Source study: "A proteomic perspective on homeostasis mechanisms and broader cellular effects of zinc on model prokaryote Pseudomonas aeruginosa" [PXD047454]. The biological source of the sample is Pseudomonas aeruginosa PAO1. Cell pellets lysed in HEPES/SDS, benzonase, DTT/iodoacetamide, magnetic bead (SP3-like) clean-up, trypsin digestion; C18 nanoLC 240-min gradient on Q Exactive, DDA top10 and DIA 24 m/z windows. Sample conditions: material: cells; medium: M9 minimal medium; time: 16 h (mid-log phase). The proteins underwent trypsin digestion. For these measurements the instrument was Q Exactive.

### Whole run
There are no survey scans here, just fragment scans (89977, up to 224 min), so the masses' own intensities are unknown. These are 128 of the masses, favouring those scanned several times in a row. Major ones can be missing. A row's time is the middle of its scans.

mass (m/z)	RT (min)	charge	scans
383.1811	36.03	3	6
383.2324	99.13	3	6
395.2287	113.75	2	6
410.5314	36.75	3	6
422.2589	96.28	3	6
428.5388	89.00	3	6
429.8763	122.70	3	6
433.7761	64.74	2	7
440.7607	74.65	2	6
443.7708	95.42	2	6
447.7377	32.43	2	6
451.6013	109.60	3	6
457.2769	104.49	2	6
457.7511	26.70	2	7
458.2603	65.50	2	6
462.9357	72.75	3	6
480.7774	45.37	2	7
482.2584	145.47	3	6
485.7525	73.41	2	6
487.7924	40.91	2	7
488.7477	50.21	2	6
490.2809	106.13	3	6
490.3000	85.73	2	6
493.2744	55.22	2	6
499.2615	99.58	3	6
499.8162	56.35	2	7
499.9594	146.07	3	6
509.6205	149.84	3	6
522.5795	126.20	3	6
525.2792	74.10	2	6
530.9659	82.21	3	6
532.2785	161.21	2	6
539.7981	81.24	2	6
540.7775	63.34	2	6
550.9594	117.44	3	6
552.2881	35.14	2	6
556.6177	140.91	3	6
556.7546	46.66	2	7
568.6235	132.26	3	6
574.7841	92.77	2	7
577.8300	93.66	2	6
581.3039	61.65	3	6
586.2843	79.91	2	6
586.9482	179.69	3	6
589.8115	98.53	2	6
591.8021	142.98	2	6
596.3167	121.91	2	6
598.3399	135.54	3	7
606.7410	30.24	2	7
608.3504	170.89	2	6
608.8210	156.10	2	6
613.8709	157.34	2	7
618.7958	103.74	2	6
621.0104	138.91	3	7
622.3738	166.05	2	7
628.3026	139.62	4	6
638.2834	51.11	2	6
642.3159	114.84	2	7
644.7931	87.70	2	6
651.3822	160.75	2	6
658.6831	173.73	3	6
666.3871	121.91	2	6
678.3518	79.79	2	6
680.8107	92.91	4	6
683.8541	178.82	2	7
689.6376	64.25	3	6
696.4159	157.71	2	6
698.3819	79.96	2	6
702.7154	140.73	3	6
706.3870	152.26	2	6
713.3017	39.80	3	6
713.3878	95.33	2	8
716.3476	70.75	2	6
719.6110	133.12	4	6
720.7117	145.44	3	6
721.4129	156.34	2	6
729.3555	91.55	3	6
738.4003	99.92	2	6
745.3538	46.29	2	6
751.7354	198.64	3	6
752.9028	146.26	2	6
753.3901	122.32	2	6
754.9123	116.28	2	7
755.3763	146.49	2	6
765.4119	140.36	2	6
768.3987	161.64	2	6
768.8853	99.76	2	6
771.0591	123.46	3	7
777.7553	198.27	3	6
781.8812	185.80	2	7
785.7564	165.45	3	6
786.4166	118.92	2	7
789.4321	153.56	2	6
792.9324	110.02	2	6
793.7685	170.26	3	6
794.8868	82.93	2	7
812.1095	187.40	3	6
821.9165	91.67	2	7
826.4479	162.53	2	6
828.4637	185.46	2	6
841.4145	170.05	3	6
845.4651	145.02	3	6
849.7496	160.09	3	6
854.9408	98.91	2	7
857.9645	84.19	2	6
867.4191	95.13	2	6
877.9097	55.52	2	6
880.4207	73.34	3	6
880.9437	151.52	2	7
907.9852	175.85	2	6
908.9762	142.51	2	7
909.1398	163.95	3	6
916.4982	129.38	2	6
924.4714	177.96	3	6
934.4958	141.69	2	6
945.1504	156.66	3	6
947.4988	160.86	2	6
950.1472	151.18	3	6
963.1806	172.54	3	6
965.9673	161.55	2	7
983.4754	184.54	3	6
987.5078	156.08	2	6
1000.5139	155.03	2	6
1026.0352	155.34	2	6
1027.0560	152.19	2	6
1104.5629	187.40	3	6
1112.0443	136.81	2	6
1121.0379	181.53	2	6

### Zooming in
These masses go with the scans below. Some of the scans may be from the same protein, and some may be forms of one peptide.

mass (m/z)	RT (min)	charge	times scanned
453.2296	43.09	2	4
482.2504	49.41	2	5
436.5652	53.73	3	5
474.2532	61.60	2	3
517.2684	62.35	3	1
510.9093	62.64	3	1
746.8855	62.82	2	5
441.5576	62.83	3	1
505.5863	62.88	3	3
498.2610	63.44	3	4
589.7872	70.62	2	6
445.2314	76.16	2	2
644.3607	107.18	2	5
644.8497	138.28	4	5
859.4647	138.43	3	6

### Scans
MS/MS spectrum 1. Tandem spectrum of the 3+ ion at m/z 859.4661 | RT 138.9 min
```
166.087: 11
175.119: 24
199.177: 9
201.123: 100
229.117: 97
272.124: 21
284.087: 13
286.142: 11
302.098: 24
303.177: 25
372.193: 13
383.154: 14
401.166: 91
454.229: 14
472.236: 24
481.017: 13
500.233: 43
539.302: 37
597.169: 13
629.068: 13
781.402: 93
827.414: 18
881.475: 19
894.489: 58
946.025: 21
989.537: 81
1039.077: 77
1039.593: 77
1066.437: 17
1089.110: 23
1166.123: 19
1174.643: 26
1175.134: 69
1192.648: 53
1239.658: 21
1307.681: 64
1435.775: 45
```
Sequence: VEGDVVSLQTLKDANLINQHVQR (99%)
Ion assignments: 175.119 [y1] | 201.123 [a2] | 229.117 [b2] | 272.124 [internal GDV] | 284.087 [internal EGD-H2O] | 286.142 [b3] | 302.098 [internal EGD] | 303.177 [y2] | 383.154 [b4-H2O] | 401.166 [b4] | 472.236 [a5] | 500.233 [b5] | 539.302 [y4] | 781.402 [y6] | 894.489 [y7] | 946.025 [y16²⁺] | 989.537 [y17²⁺] | 1039.077 [y18²⁺] | 1166.123 [y21-NH3²⁺] | 1174.643 [y21²⁺] | 1192.648 [y10] | 1307.681 [y11] | 1435.775 [y12]

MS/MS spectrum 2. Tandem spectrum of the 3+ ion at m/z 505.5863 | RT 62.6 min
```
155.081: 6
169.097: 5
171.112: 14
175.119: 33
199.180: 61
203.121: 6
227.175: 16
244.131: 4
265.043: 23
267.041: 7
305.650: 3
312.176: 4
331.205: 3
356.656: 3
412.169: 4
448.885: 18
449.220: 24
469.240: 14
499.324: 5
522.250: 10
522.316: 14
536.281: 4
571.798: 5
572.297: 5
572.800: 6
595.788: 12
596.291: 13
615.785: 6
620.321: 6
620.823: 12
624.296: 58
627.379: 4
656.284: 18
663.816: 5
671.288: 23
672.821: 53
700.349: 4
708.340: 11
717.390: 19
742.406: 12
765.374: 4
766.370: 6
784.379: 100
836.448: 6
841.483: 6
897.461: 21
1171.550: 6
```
Sequence: VAPGFEGGQQPLHR, carrying a sodium ion in place of a proton (+21.982 Da) at an undetermined site (90%)
Ion assignments: 171.112 [b2] | 175.119 [y1] | 312.176 [y2] | 448.885 [y12³⁺] | 449.220 [y12³⁺ iso1] | 522.250 [y9²⁺] | 522.316 [y4] | 595.788 [y10²⁺] | 596.291 [y10²⁺ iso1] | 615.785 [y11-NH3²⁺] | 624.296 [y11²⁺] | 663.816 [y12-H2O²⁺] | 672.821 [y12²⁺] | 708.340 [y13²⁺]

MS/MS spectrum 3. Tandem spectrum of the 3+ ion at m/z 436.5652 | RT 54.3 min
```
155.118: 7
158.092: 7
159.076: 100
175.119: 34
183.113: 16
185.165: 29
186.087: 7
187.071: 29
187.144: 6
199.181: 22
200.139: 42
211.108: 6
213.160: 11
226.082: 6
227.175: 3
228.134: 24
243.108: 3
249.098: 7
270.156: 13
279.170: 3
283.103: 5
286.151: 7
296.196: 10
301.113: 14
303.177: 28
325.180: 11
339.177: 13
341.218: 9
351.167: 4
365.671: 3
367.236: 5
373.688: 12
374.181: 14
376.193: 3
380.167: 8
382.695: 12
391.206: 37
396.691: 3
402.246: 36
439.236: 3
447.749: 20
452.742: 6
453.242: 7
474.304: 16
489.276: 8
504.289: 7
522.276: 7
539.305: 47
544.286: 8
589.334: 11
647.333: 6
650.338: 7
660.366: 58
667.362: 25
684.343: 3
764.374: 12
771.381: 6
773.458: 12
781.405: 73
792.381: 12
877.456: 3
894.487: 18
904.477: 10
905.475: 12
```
Relative to scan 1, this peptide measures about 1268.70 Da lighter. Recurring here: scan 1's y1, y2, y4, y6 and y7.
Sequence: DANLINQHVQR (99%)
Ion assignments: 158.092 [y1-NH3] | 159.076 [a2] | 175.119 [y1] | 186.087 [internal AN] | 187.071 [b2] | 199.181 [internal LI-CO] | 200.139 [internal NL-CO] | 227.175 [internal LI] | 228.134 [internal NL] | 243.108 [internal NQ] | 270.156 [y4²⁺] | 283.103 [b3-H2O] | 286.151 [y2-NH3] | 301.113 [b3] | 303.177 [y2] | 341.218 [internal NLI] | 380.167 [internal NQH] | 382.695 [y6-NH3²⁺] | 391.206 [y6²⁺] | 402.246 [y3] | 439.236 [y7-NH3²⁺] | 447.749 [y7²⁺] | 504.289 [y8²⁺] | 522.276 [y4-NH3] | 539.305 [y4] | 650.338 [y5-NH3] | 667.362 [y5] | 764.374 [y6-NH3] | 781.405 [y6] | 877.456 [y7-NH3] | 894.487 [y7]

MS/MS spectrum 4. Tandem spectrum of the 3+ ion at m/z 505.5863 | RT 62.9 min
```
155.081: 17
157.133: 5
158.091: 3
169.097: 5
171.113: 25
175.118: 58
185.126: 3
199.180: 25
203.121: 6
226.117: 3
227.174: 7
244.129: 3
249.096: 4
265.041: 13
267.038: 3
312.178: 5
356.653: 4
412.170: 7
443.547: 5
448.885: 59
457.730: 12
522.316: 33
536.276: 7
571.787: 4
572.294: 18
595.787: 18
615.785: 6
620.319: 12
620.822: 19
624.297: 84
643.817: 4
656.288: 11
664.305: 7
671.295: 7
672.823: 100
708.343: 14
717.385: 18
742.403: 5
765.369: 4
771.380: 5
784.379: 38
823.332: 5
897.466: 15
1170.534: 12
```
Same precursor as scan 2 and at about the same time. The peaks in common include scan 2's y1, y2, y4, y10²⁺, y11²⁺, y12²⁺, y12³⁺ and y13²⁺.
Sequence: VAPGFEGGQQPLHR plus a sodium ion in place of a proton (+21.982 Da), site not determined (90%)
Ion assignments: 155.081 [internal PG] | 158.091 [y1-NH3] | 169.097 [internal AP] | 171.113 [b2] | 175.118 [y1] | 226.117 [internal QP] | 312.178 [y2] | 448.885 [y12³⁺] | 522.316 [y4] | 595.787 [y10²⁺] | 615.785 [y11-NH3²⁺] | 624.297 [y11²⁺] | 664.305 [y12-NH3²⁺] | 672.823 [y12²⁺] | 708.343 [y13²⁺]

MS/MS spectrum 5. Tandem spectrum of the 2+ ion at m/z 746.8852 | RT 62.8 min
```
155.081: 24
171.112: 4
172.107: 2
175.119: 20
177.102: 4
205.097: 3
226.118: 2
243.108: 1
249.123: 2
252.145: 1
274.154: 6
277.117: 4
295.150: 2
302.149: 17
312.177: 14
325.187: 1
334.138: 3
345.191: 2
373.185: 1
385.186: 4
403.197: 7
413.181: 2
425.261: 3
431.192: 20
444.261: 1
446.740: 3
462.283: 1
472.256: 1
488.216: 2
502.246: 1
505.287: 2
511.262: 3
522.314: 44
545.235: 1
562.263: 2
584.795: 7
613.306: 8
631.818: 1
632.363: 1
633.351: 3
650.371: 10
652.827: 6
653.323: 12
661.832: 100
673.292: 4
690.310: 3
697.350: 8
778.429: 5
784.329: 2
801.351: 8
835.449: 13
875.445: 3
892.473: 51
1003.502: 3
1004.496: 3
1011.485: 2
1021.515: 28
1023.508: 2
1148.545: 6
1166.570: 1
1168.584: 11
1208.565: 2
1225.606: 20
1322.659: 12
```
Relative to scan 2, the neutral mass is about 21.98 Da lighter. Shared peaks include scan 2's b2, y1, y2 and y4. Moved by the same mass, divided by the ion's charge: that scan's y9²⁺ to 511.262, y10²⁺ to 584.795, y11²⁺ to 613.306, y12²⁺ to 661.832, y13²⁺ to 697.350.
Sequence: VAPGFEGGQQPLHR (99%)
Ion assignments: 155.081 [internal PG] | 171.112 [b2] | 175.119 [y1] | 177.102 [internal GF-CO] | 205.097 [internal GF] | 226.118 [internal QP] | 243.108 [internal GGQ] | 249.123 [internal FE-CO] | 277.117 [internal FE] | 295.150 [y2-NH3] | 302.149 [internal PGF] | 312.177 [y2] | 325.187 [b4] | 334.138 [internal GFE] | 373.185 [internal APGF] | 425.261 [y3] | 431.192 [internal PGFE] | 444.261 [a5] | 446.740 [y8²⁺] | 472.256 [b5] | 488.216 [internal PGFEG] | 505.287 [y4-NH3] | 511.262 [y9²⁺] | 522.314 [y4] | 545.235 [internal PGFEGG] | 584.795 [y10²⁺] | 613.306 [y11²⁺] | 633.351 [y5-NH3] | 650.371 [y5] | 652.827 [y12-H2O²⁺] | 653.323 [y12-NH3²⁺] | 661.832 [y12²⁺] | 697.350 [y13²⁺] | 778.429 [y6] | 835.449 [y7] | 875.445 [y8-NH3] | 892.473 [y8] | 1003.502 [y9-H2O] | 1004.496 [y9-NH3] | 1021.515 [y9] | 1168.584 [y10] | 1225.606 [y11] | 1322.659 [y12]

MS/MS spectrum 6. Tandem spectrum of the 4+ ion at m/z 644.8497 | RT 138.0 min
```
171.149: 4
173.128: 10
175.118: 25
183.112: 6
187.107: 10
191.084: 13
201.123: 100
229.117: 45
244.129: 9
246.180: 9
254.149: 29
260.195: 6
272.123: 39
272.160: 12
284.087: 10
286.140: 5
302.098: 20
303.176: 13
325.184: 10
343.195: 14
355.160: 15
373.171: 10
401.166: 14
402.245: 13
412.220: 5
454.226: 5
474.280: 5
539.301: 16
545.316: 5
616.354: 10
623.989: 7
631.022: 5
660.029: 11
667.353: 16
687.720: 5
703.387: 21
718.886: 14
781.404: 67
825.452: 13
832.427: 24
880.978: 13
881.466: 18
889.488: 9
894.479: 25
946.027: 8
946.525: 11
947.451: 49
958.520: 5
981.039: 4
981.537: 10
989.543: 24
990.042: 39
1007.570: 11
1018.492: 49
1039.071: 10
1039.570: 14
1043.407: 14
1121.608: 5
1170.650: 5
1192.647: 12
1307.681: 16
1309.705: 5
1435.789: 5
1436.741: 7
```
The same neutral mass as scan 1, in a different charge state. Recurring here: scan 1's y6, y7, y10, y11, y12, y16²⁺, y17²⁺ and y18²⁺.
Sequence: VEGDVVSLQTLKDANLINQHVQR (99%)
Ion assignments: 175.118 [y1] | 187.107 [internal VS] | 201.123 [a2] | 229.117 [b2] | 244.129 [internal KD] | 272.123 [internal GDV] | 284.087 [internal EGD-H2O] | 286.140 [b3] | 302.098 [internal EGD] | 303.176 [y2] | 325.184 [internal LQT-H2O] | 343.195 [internal LQT] | 373.171 [a4] | 401.166 [b4] | 402.245 [y3] | 539.301 [y4] | 631.022 [y16³⁺] | 660.029 [y17³⁺] | 667.353 [y5] | 781.404 [y6] | 825.452 [y14²⁺] | 880.978 [y15-NH3²⁺] | 889.488 [y15²⁺] | 894.479 [y7] | 946.027 [y16²⁺] | 946.525 [y16²⁺ iso1] | 981.039 [y17-NH3²⁺] | 981.537 [y17-NH3²⁺ iso1] | 989.543 [y17²⁺] | 990.042 [y17²⁺ iso1] | 1007.570 [y8] | 1039.071 [y18²⁺] | 1039.570 [y18²⁺ iso1] | 1121.608 [y9] | 1192.647 [y10] | 1307.681 [y11] | 1435.789 [y12]

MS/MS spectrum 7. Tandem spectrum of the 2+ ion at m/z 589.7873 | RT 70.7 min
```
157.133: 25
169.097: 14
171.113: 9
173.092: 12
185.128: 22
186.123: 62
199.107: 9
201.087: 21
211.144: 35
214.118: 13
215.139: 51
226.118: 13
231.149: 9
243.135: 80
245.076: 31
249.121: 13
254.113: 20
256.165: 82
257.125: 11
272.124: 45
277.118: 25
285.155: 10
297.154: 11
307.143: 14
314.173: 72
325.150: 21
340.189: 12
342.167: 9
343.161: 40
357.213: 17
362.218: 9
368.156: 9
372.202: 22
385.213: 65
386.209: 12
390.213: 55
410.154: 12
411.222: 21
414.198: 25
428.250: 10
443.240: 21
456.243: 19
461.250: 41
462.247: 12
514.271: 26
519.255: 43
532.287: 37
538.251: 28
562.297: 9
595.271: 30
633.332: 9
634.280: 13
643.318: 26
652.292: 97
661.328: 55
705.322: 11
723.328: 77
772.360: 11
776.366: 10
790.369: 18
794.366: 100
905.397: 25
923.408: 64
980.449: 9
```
Sequence: AAIEAAGGKFED (99%)
Ion assignments: 245.076 [y2-H2O] | 254.113 [internal EAA-H2O] | 256.165 [b3] | 257.125 [internal AAGG] | 272.124 [internal EAA] | 390.213 [internal GGKF] | 410.154 [y3] | 428.250 [a5] | 456.243 [b5] | 538.251 [y4] | 595.271 [y5] | 634.280 [y6-H2O] | 652.292 [y6] | 705.322 [y7-H2O] | 723.328 [y7] | 794.366 [y8] | 905.397 [y9-H2O] | 923.408 [y9]

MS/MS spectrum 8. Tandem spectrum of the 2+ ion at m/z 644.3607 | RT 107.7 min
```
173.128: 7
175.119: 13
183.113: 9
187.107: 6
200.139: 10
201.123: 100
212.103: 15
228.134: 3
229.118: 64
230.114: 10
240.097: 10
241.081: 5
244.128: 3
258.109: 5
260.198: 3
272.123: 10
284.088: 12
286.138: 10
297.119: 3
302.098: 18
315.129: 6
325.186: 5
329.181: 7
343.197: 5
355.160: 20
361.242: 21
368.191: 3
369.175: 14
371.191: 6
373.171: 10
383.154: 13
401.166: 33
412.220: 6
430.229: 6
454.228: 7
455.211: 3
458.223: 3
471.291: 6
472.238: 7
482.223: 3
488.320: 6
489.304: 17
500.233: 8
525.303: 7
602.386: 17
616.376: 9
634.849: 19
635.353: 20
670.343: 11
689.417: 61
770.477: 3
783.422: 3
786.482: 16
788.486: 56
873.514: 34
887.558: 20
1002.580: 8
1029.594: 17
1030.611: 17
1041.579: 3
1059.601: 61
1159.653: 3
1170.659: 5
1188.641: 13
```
Compared with scan 6, the neutral mass is about 1288.66 Da lighter. Recurring here: scan 6's b2, b3 and b4.
Sequence: VEGDVVSLQTLK (99%)
Ion assignments: 187.107 [internal VS] | 201.123 [a2] | 212.103 [internal QT-H2O] | 229.118 [b2] | 230.114 [internal QT] | 260.198 [y2] | 272.123 [internal GDV] | 284.088 [internal EGD-H2O] | 286.138 [b3] | 302.098 [internal EGD] | 325.186 [internal LQT-H2O] | 329.181 [internal SLQ] | 343.197 [internal LQT] | 361.242 [y3] | 371.191 [internal GDVV] | 373.171 [a4] | 383.154 [b4-H2O] | 401.166 [b4] | 430.229 [internal SLQT] | 471.291 [y4-H2O] | 472.238 [a5] | 482.223 [b5-H2O] | 489.304 [y4] | 500.233 [b5] | 602.386 [y5] | 635.353 [precursor-H2O²⁺] | 689.417 [y6] | 770.477 [y7-H2O] | 788.486 [y7] | 887.558 [y8] | 1002.580 [y9] | 1059.601 [y10] | 1188.641 [y11]

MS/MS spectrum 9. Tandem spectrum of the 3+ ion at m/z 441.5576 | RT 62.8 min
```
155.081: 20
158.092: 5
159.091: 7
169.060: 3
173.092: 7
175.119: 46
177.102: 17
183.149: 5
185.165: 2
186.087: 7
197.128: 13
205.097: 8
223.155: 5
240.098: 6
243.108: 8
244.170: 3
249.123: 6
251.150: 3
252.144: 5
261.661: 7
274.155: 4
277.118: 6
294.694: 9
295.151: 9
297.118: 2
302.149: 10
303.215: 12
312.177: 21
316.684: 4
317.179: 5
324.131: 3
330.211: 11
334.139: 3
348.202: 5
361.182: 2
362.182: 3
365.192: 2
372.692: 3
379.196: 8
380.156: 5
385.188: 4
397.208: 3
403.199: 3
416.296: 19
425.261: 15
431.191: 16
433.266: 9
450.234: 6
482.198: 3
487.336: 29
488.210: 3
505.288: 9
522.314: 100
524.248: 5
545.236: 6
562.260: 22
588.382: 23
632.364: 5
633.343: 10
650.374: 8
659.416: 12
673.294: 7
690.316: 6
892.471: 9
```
Relative to scan 5, this peptide measures about 170.10 Da lighter. The peaks in common include that scan's y1, y2, y3, y4, y5 and y8. Shifted by that mass: scan 5's b4 to 155.081 (b2 here), b5 to 302.149 (b3 here).
Sequence: PGFEGGQQPLHR (99%)
Ion assignments: 155.081 [b2] | 158.092 [y1-NH3] | 175.119 [y1] | 177.102 [internal GF-CO] | 186.087 [internal GQ] | 205.097 [internal GF] | 223.155 [internal LH-CO] | 243.108 [internal GGQ] | 249.123 [internal FE-CO] | 251.150 [internal LH] | 261.661 [y4²⁺] | 274.155 [a3] | 277.118 [internal FE] | 295.151 [y2-NH3] | 302.149 [b3] | 312.177 [y2] | 317.179 [y5-NH3²⁺] | 334.139 [internal GFE] | 348.202 [internal PLH] | 403.199 [a4] | 425.261 [y3] | 431.191 [b4] | 488.210 [b5] | 505.288 [y4-NH3] | 522.314 [y4] | 545.236 [b6] | 633.343 [y5-NH3] | 650.374 [y5] | 673.294 [b7] | 892.471 [y8]

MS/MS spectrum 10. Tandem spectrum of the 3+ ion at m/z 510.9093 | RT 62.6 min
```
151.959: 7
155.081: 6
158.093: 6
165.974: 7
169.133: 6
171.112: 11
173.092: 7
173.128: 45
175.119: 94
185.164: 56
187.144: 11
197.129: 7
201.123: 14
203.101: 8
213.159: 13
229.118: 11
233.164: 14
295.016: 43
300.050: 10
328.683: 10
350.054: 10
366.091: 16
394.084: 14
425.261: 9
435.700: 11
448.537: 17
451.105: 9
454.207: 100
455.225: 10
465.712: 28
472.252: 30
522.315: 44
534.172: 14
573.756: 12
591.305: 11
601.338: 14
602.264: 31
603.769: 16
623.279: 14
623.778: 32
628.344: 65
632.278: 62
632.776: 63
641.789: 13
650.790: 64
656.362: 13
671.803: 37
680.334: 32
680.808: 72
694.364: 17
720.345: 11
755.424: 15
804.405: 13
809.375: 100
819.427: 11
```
Compared with scan 5, this peptide measures about 37.95 Da heavier. Shared peaks include that scan's b2, b5, y1, y3 and y4. Moved by the same mass, divided by the ion's charge: that scan's y10²⁺ to 603.769, y11²⁺ to 632.278, y12²⁺ to 680.808.
Sequence: VAPGFEGGQQPLHR, carrying a calcium ion in place of two protons (+37.947 Da) at an undetermined site (90%)
Ion assignments: 158.093 [y1-NH3] | 171.112 [b2] | 175.119 [y1] | 425.261 [y3] | 454.207 [y12³⁺] | 472.252 [b5] | 522.315 [y4] | 603.769 [y10²⁺] | 623.279 [y11-H2O²⁺] | 632.278 [y11²⁺] | 632.776 [y11²⁺ iso1] | 671.803 [y12-H2O²⁺] | 680.808 [y12²⁺]

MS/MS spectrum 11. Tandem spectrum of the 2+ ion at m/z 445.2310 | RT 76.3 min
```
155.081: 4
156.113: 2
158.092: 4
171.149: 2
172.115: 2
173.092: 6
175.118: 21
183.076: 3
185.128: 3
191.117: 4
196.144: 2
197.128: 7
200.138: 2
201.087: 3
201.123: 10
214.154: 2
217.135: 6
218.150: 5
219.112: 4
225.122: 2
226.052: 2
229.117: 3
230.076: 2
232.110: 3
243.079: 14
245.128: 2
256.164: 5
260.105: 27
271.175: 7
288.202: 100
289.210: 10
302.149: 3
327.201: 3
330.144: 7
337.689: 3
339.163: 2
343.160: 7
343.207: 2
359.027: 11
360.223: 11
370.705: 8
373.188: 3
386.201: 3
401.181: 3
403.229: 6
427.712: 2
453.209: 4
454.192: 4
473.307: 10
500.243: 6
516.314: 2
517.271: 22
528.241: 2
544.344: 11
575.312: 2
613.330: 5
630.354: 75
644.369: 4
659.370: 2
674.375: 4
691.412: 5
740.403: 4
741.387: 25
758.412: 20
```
Sequence: MQLNDLR (99%)
Ion assignments: 158.092 [y1-NH3] | 175.118 [y1] | 201.123 [internal DL-CO] | 229.117 [internal DL] | 230.076 [internal ND] | 232.110 [a2] | 243.079 [b2-NH3] | 260.105 [b2] | 271.175 [y2-NH3] | 288.202 [y2] | 343.160 [internal LND] | 370.705 [y6-H2O²⁺] | 373.188 [b3] | 386.201 [y3-NH3] | 403.229 [y3] | 500.243 [y4-NH3] | 517.271 [y4] | 613.330 [y5-NH3] | 630.354 [y5] | 740.403 [y6-H2O] | 741.387 [y6-NH3] | 758.412 [y6]

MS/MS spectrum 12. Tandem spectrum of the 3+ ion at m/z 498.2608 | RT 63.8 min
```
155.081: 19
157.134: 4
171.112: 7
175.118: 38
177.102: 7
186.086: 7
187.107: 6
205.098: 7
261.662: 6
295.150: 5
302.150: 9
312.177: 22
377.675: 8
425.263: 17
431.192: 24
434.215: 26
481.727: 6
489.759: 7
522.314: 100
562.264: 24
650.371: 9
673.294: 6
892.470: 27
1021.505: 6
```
Same neutral mass as scan 5, at another charge. Shared peaks include scan 5's b2, y1, y2, y3, y4, y5, y8 and y9.
Sequence: VAPGFEGGQQPLHR (99%)
Ion assignments: 155.081 [internal PG] | 171.112 [b2] | 175.118 [y1] | 177.102 [internal GF-CO] | 186.086 [internal GQ] | 205.098 [internal GF] | 261.662 [y4²⁺] | 295.150 [y2-NH3] | 302.150 [internal PGF] | 312.177 [y2] | 425.263 [y3] | 431.192 [internal PGFE] | 522.314 [y4] | 650.371 [y5] | 892.470 [y8] | 1021.505 [y9]

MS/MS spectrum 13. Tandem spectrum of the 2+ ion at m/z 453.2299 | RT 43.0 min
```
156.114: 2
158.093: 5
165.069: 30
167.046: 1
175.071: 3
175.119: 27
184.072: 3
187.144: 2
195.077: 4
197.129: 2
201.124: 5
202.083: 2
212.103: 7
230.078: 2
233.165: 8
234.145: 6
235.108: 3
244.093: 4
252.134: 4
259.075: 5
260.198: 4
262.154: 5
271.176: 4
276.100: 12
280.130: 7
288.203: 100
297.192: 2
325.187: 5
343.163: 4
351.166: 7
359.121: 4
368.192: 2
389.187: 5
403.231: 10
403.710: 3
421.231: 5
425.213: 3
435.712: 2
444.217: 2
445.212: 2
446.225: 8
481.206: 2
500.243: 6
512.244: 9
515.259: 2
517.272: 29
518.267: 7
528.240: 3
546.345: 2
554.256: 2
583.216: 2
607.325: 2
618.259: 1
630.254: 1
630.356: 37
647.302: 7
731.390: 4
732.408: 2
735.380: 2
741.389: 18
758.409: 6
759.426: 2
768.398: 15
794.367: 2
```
Relative to scan 11, the neutral mass is about 16.00 Da heavier. Recurring here: scan 11's y1, y2, y3, y4, y5 and y6. Shifted by that mass: scan 11's b2 to 276.100, b3 to 389.187.
Sequence: M[+15.9949]QLNDLR (99%)
Ion assignments: 158.093 [y1-NH3] | 175.119 [y1] | 202.083 [internal ND-CO] | 212.103 [b2-CH4SO] | 230.078 [internal ND] | 259.075 [b2-NH3] | 271.176 [y2-NH3] | 276.100 [b2] | 288.203 [y2] | 325.187 [b3-CH4SO] | 343.163 [internal LND] | 389.187 [b3] | 403.231 [y3] | 421.231 [precursor-CH4SO²⁺] | 500.243 [y4-NH3] | 517.272 [y4] | 554.256 [b5-CH4SO] | 618.259 [b5] | 630.356 [y5] | 741.389 [y6-NH3] | 758.409 [y6]

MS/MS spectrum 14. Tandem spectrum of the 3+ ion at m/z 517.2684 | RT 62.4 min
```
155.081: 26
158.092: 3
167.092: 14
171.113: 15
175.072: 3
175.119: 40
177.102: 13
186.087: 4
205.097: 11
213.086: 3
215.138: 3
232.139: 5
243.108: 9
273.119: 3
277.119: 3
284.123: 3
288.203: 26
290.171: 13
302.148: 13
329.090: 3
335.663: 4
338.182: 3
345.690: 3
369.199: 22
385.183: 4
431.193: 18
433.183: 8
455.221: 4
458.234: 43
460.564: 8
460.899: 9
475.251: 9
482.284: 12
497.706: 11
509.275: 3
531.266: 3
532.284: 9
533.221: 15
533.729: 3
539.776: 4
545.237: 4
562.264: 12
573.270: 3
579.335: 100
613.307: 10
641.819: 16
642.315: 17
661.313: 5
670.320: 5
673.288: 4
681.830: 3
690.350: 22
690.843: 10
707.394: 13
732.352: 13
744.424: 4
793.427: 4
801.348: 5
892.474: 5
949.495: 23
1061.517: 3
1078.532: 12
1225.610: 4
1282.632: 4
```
Relative to scan 12, the neutral mass is about 57.02 Da heavier. Recurring here: scan 12's b2 and y1. Moved by the same mass, divided by the ion's charge: scan 12's y2 to 369.199, y3 to 482.284, y4 to 579.335, y4²⁺ to 290.171, y5 to 707.394.
Sequence: VAPGFEGGQQPLH[+57.0215]R (70%); alternatively other (30%)
Ion assignments: 155.081 [internal PG] | 158.092 [y1-NH3] | 171.113 [b2] | 175.119 [y1] | 177.102 [internal GF-CO] | 186.087 [internal GQ] | 205.097 [internal GF] | 243.108 [internal GGQ] | 277.119 [internal FE] | 290.171 [y4²⁺] | 302.148 [internal PGF] | 345.690 [y5-NH3²⁺] | 369.199 [y2] | 431.193 [internal PGFE] | 460.564 [y12³⁺] | 460.899 [y12³⁺ iso1] | 475.251 [y8²⁺] | 482.284 [y3] | 539.776 [y9²⁺] | 545.237 [internal PGFEGG] | 579.335 [y4] | 613.307 [y10²⁺] | 641.819 [y11²⁺] | 681.830 [y12-NH3²⁺] | 690.350 [y12²⁺] | 707.394 [y5] | 892.474 [y7] | 949.495 [y8] | 1061.517 [y9-NH3] | 1078.532 [y9] | 1225.610 [y10] | 1282.632 [y11]

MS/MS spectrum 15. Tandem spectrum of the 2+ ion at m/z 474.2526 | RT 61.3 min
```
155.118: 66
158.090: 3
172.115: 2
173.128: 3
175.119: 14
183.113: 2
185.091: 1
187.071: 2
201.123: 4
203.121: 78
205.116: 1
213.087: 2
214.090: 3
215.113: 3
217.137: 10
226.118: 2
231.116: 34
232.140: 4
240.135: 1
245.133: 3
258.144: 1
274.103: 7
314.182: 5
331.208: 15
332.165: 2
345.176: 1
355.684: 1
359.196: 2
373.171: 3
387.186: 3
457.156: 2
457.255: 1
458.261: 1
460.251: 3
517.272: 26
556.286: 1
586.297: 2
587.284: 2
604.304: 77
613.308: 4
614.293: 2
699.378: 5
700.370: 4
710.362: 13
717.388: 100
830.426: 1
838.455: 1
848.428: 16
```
Sequence: VMLSGEVGR (99%)
Ion assignments: 158.090 [y1-NH3] | 173.128 [internal LS-CO] | 175.119 [y1] | 183.113 [internal LS-H2O] | 187.071 [internal GE] | 201.123 [internal LS] | 203.121 [a2] | 215.113 [y2-NH3] | 217.137 [internal ML-CO] | 231.116 [b2] | 232.140 [y2] | 240.135 [internal LSG-H2O] | 245.133 [internal ML] | 258.144 [internal LSG] | 274.103 [internal SGE] | 314.182 [y3-NH3] | 331.208 [y3] | 332.165 [internal MLS] | 359.196 [y7²⁺] | 373.171 [internal SGEV] | 387.186 [internal LSGE] | 460.251 [y4] | 517.272 [y5] | 586.297 [y6-H2O] | 604.304 [y6] | 699.378 [y7-H2O] | 717.388 [y7] | 830.426 [y8-H2O] | 848.428 [y8]
Probable second peptide in the scan: KPDEDKPGFFSR (3+, m/z 474.91): 556.286 [y4] | 613.308 [y5] | 710.362 [y6] | 838.455 [y7]

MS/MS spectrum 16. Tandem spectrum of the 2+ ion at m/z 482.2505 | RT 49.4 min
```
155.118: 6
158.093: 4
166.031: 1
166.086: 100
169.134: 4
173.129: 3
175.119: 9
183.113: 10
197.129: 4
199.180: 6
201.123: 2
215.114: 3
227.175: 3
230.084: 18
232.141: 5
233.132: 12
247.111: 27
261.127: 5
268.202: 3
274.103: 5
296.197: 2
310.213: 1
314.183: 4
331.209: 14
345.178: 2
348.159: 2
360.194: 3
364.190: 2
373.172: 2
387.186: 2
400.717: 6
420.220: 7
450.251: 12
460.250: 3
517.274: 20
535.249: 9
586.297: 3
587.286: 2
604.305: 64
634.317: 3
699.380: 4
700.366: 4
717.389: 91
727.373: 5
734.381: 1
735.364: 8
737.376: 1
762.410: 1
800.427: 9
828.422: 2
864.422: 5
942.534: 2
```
Compared with scan 15, this peptide measures about 16.00 Da heavier. The peaks in common include scan 15's y1, y2, y3, y4, y5, y6 and y7. Moved by the same mass: that scan's b2 to 247.111, y8 to 864.422.
Sequence: VM[+15.9949]LSGEVGR (99%)
Ion assignments: 158.093 [y1-NH3] | 173.129 [internal LS-CO] | 175.119 [y1] | 183.113 [b2-CH4SO] | 201.123 [internal LS] | 215.114 [y2-NH3] | 232.141 [y2] | 233.132 [internal M[+15.9949]L-CO] | 247.111 [b2] | 261.127 [internal M[+15.9949]L] | 274.103 [internal SGE] | 296.197 [b3-CH4SO] | 314.183 [y3-NH3] | 331.209 [y3] | 348.159 [internal M[+15.9949]LS] | 360.194 [b3] | 373.172 [internal SGEV] | 387.186 [internal LSGE] | 450.251 [precursor-CH4SO²⁺] | 460.250 [y4] | 517.274 [y5] | 586.297 [y6-H2O] | 604.305 [y6] | 699.380 [y7-H2O] | 700.366 [y7-NH3] | 717.389 [y7] | 800.427 [y8-CH4SO] | 864.422 [y8]

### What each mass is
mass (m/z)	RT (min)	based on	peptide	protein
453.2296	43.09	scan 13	M[+15.9949]QLNDLR	rplO
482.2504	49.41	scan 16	VM[+15.9949]LSGEVGR	rplO
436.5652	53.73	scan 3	DANLINQHVQR	rplO
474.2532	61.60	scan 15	VMLSGEVGR	rplO
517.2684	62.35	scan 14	VAPGFEGGQQPLH[+57.0215]R (uncertain)	rplO, if the peptide is right
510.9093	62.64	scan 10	VAPGFEGGQQPLHR and a calcium ion in place of two protons (+37.947 Da), position not fixed by the fragments	rplO
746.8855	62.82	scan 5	VAPGFEGGQQPLHR	rplO
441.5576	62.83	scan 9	PGFEGGQQPLHR	rplO
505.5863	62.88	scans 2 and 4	VAPGFEGGQQPLHR and a sodium ion in place of a proton (+21.982 Da), position not fixed by the fragments	rplO
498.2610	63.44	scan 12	VAPGFEGGQQPLHR	rplO
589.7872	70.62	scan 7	AAIEAAGGKFED	rplO
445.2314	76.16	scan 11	MQLNDLR	rplO
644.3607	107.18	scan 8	VEGDVVSLQTLK	rplO
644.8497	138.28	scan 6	VEGDVVSLQTLKDANLINQHVQR	rplO
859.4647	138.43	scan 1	VEGDVVSLQTLKDANLINQHVQR	rplO

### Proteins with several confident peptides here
- Scans 1, 2, 3, 4, 5, 6, 7, 8, 9, 10, 11, 12, 13, 15 and 16: 8 peptides of Large ribosomal subunit protein uL15 (rplO, Q9HWF4). These scans cover residues 1-7, 46-59, 85-107, 110-118 and 133-144 of its 144 residues. Scan 14 may belong here too.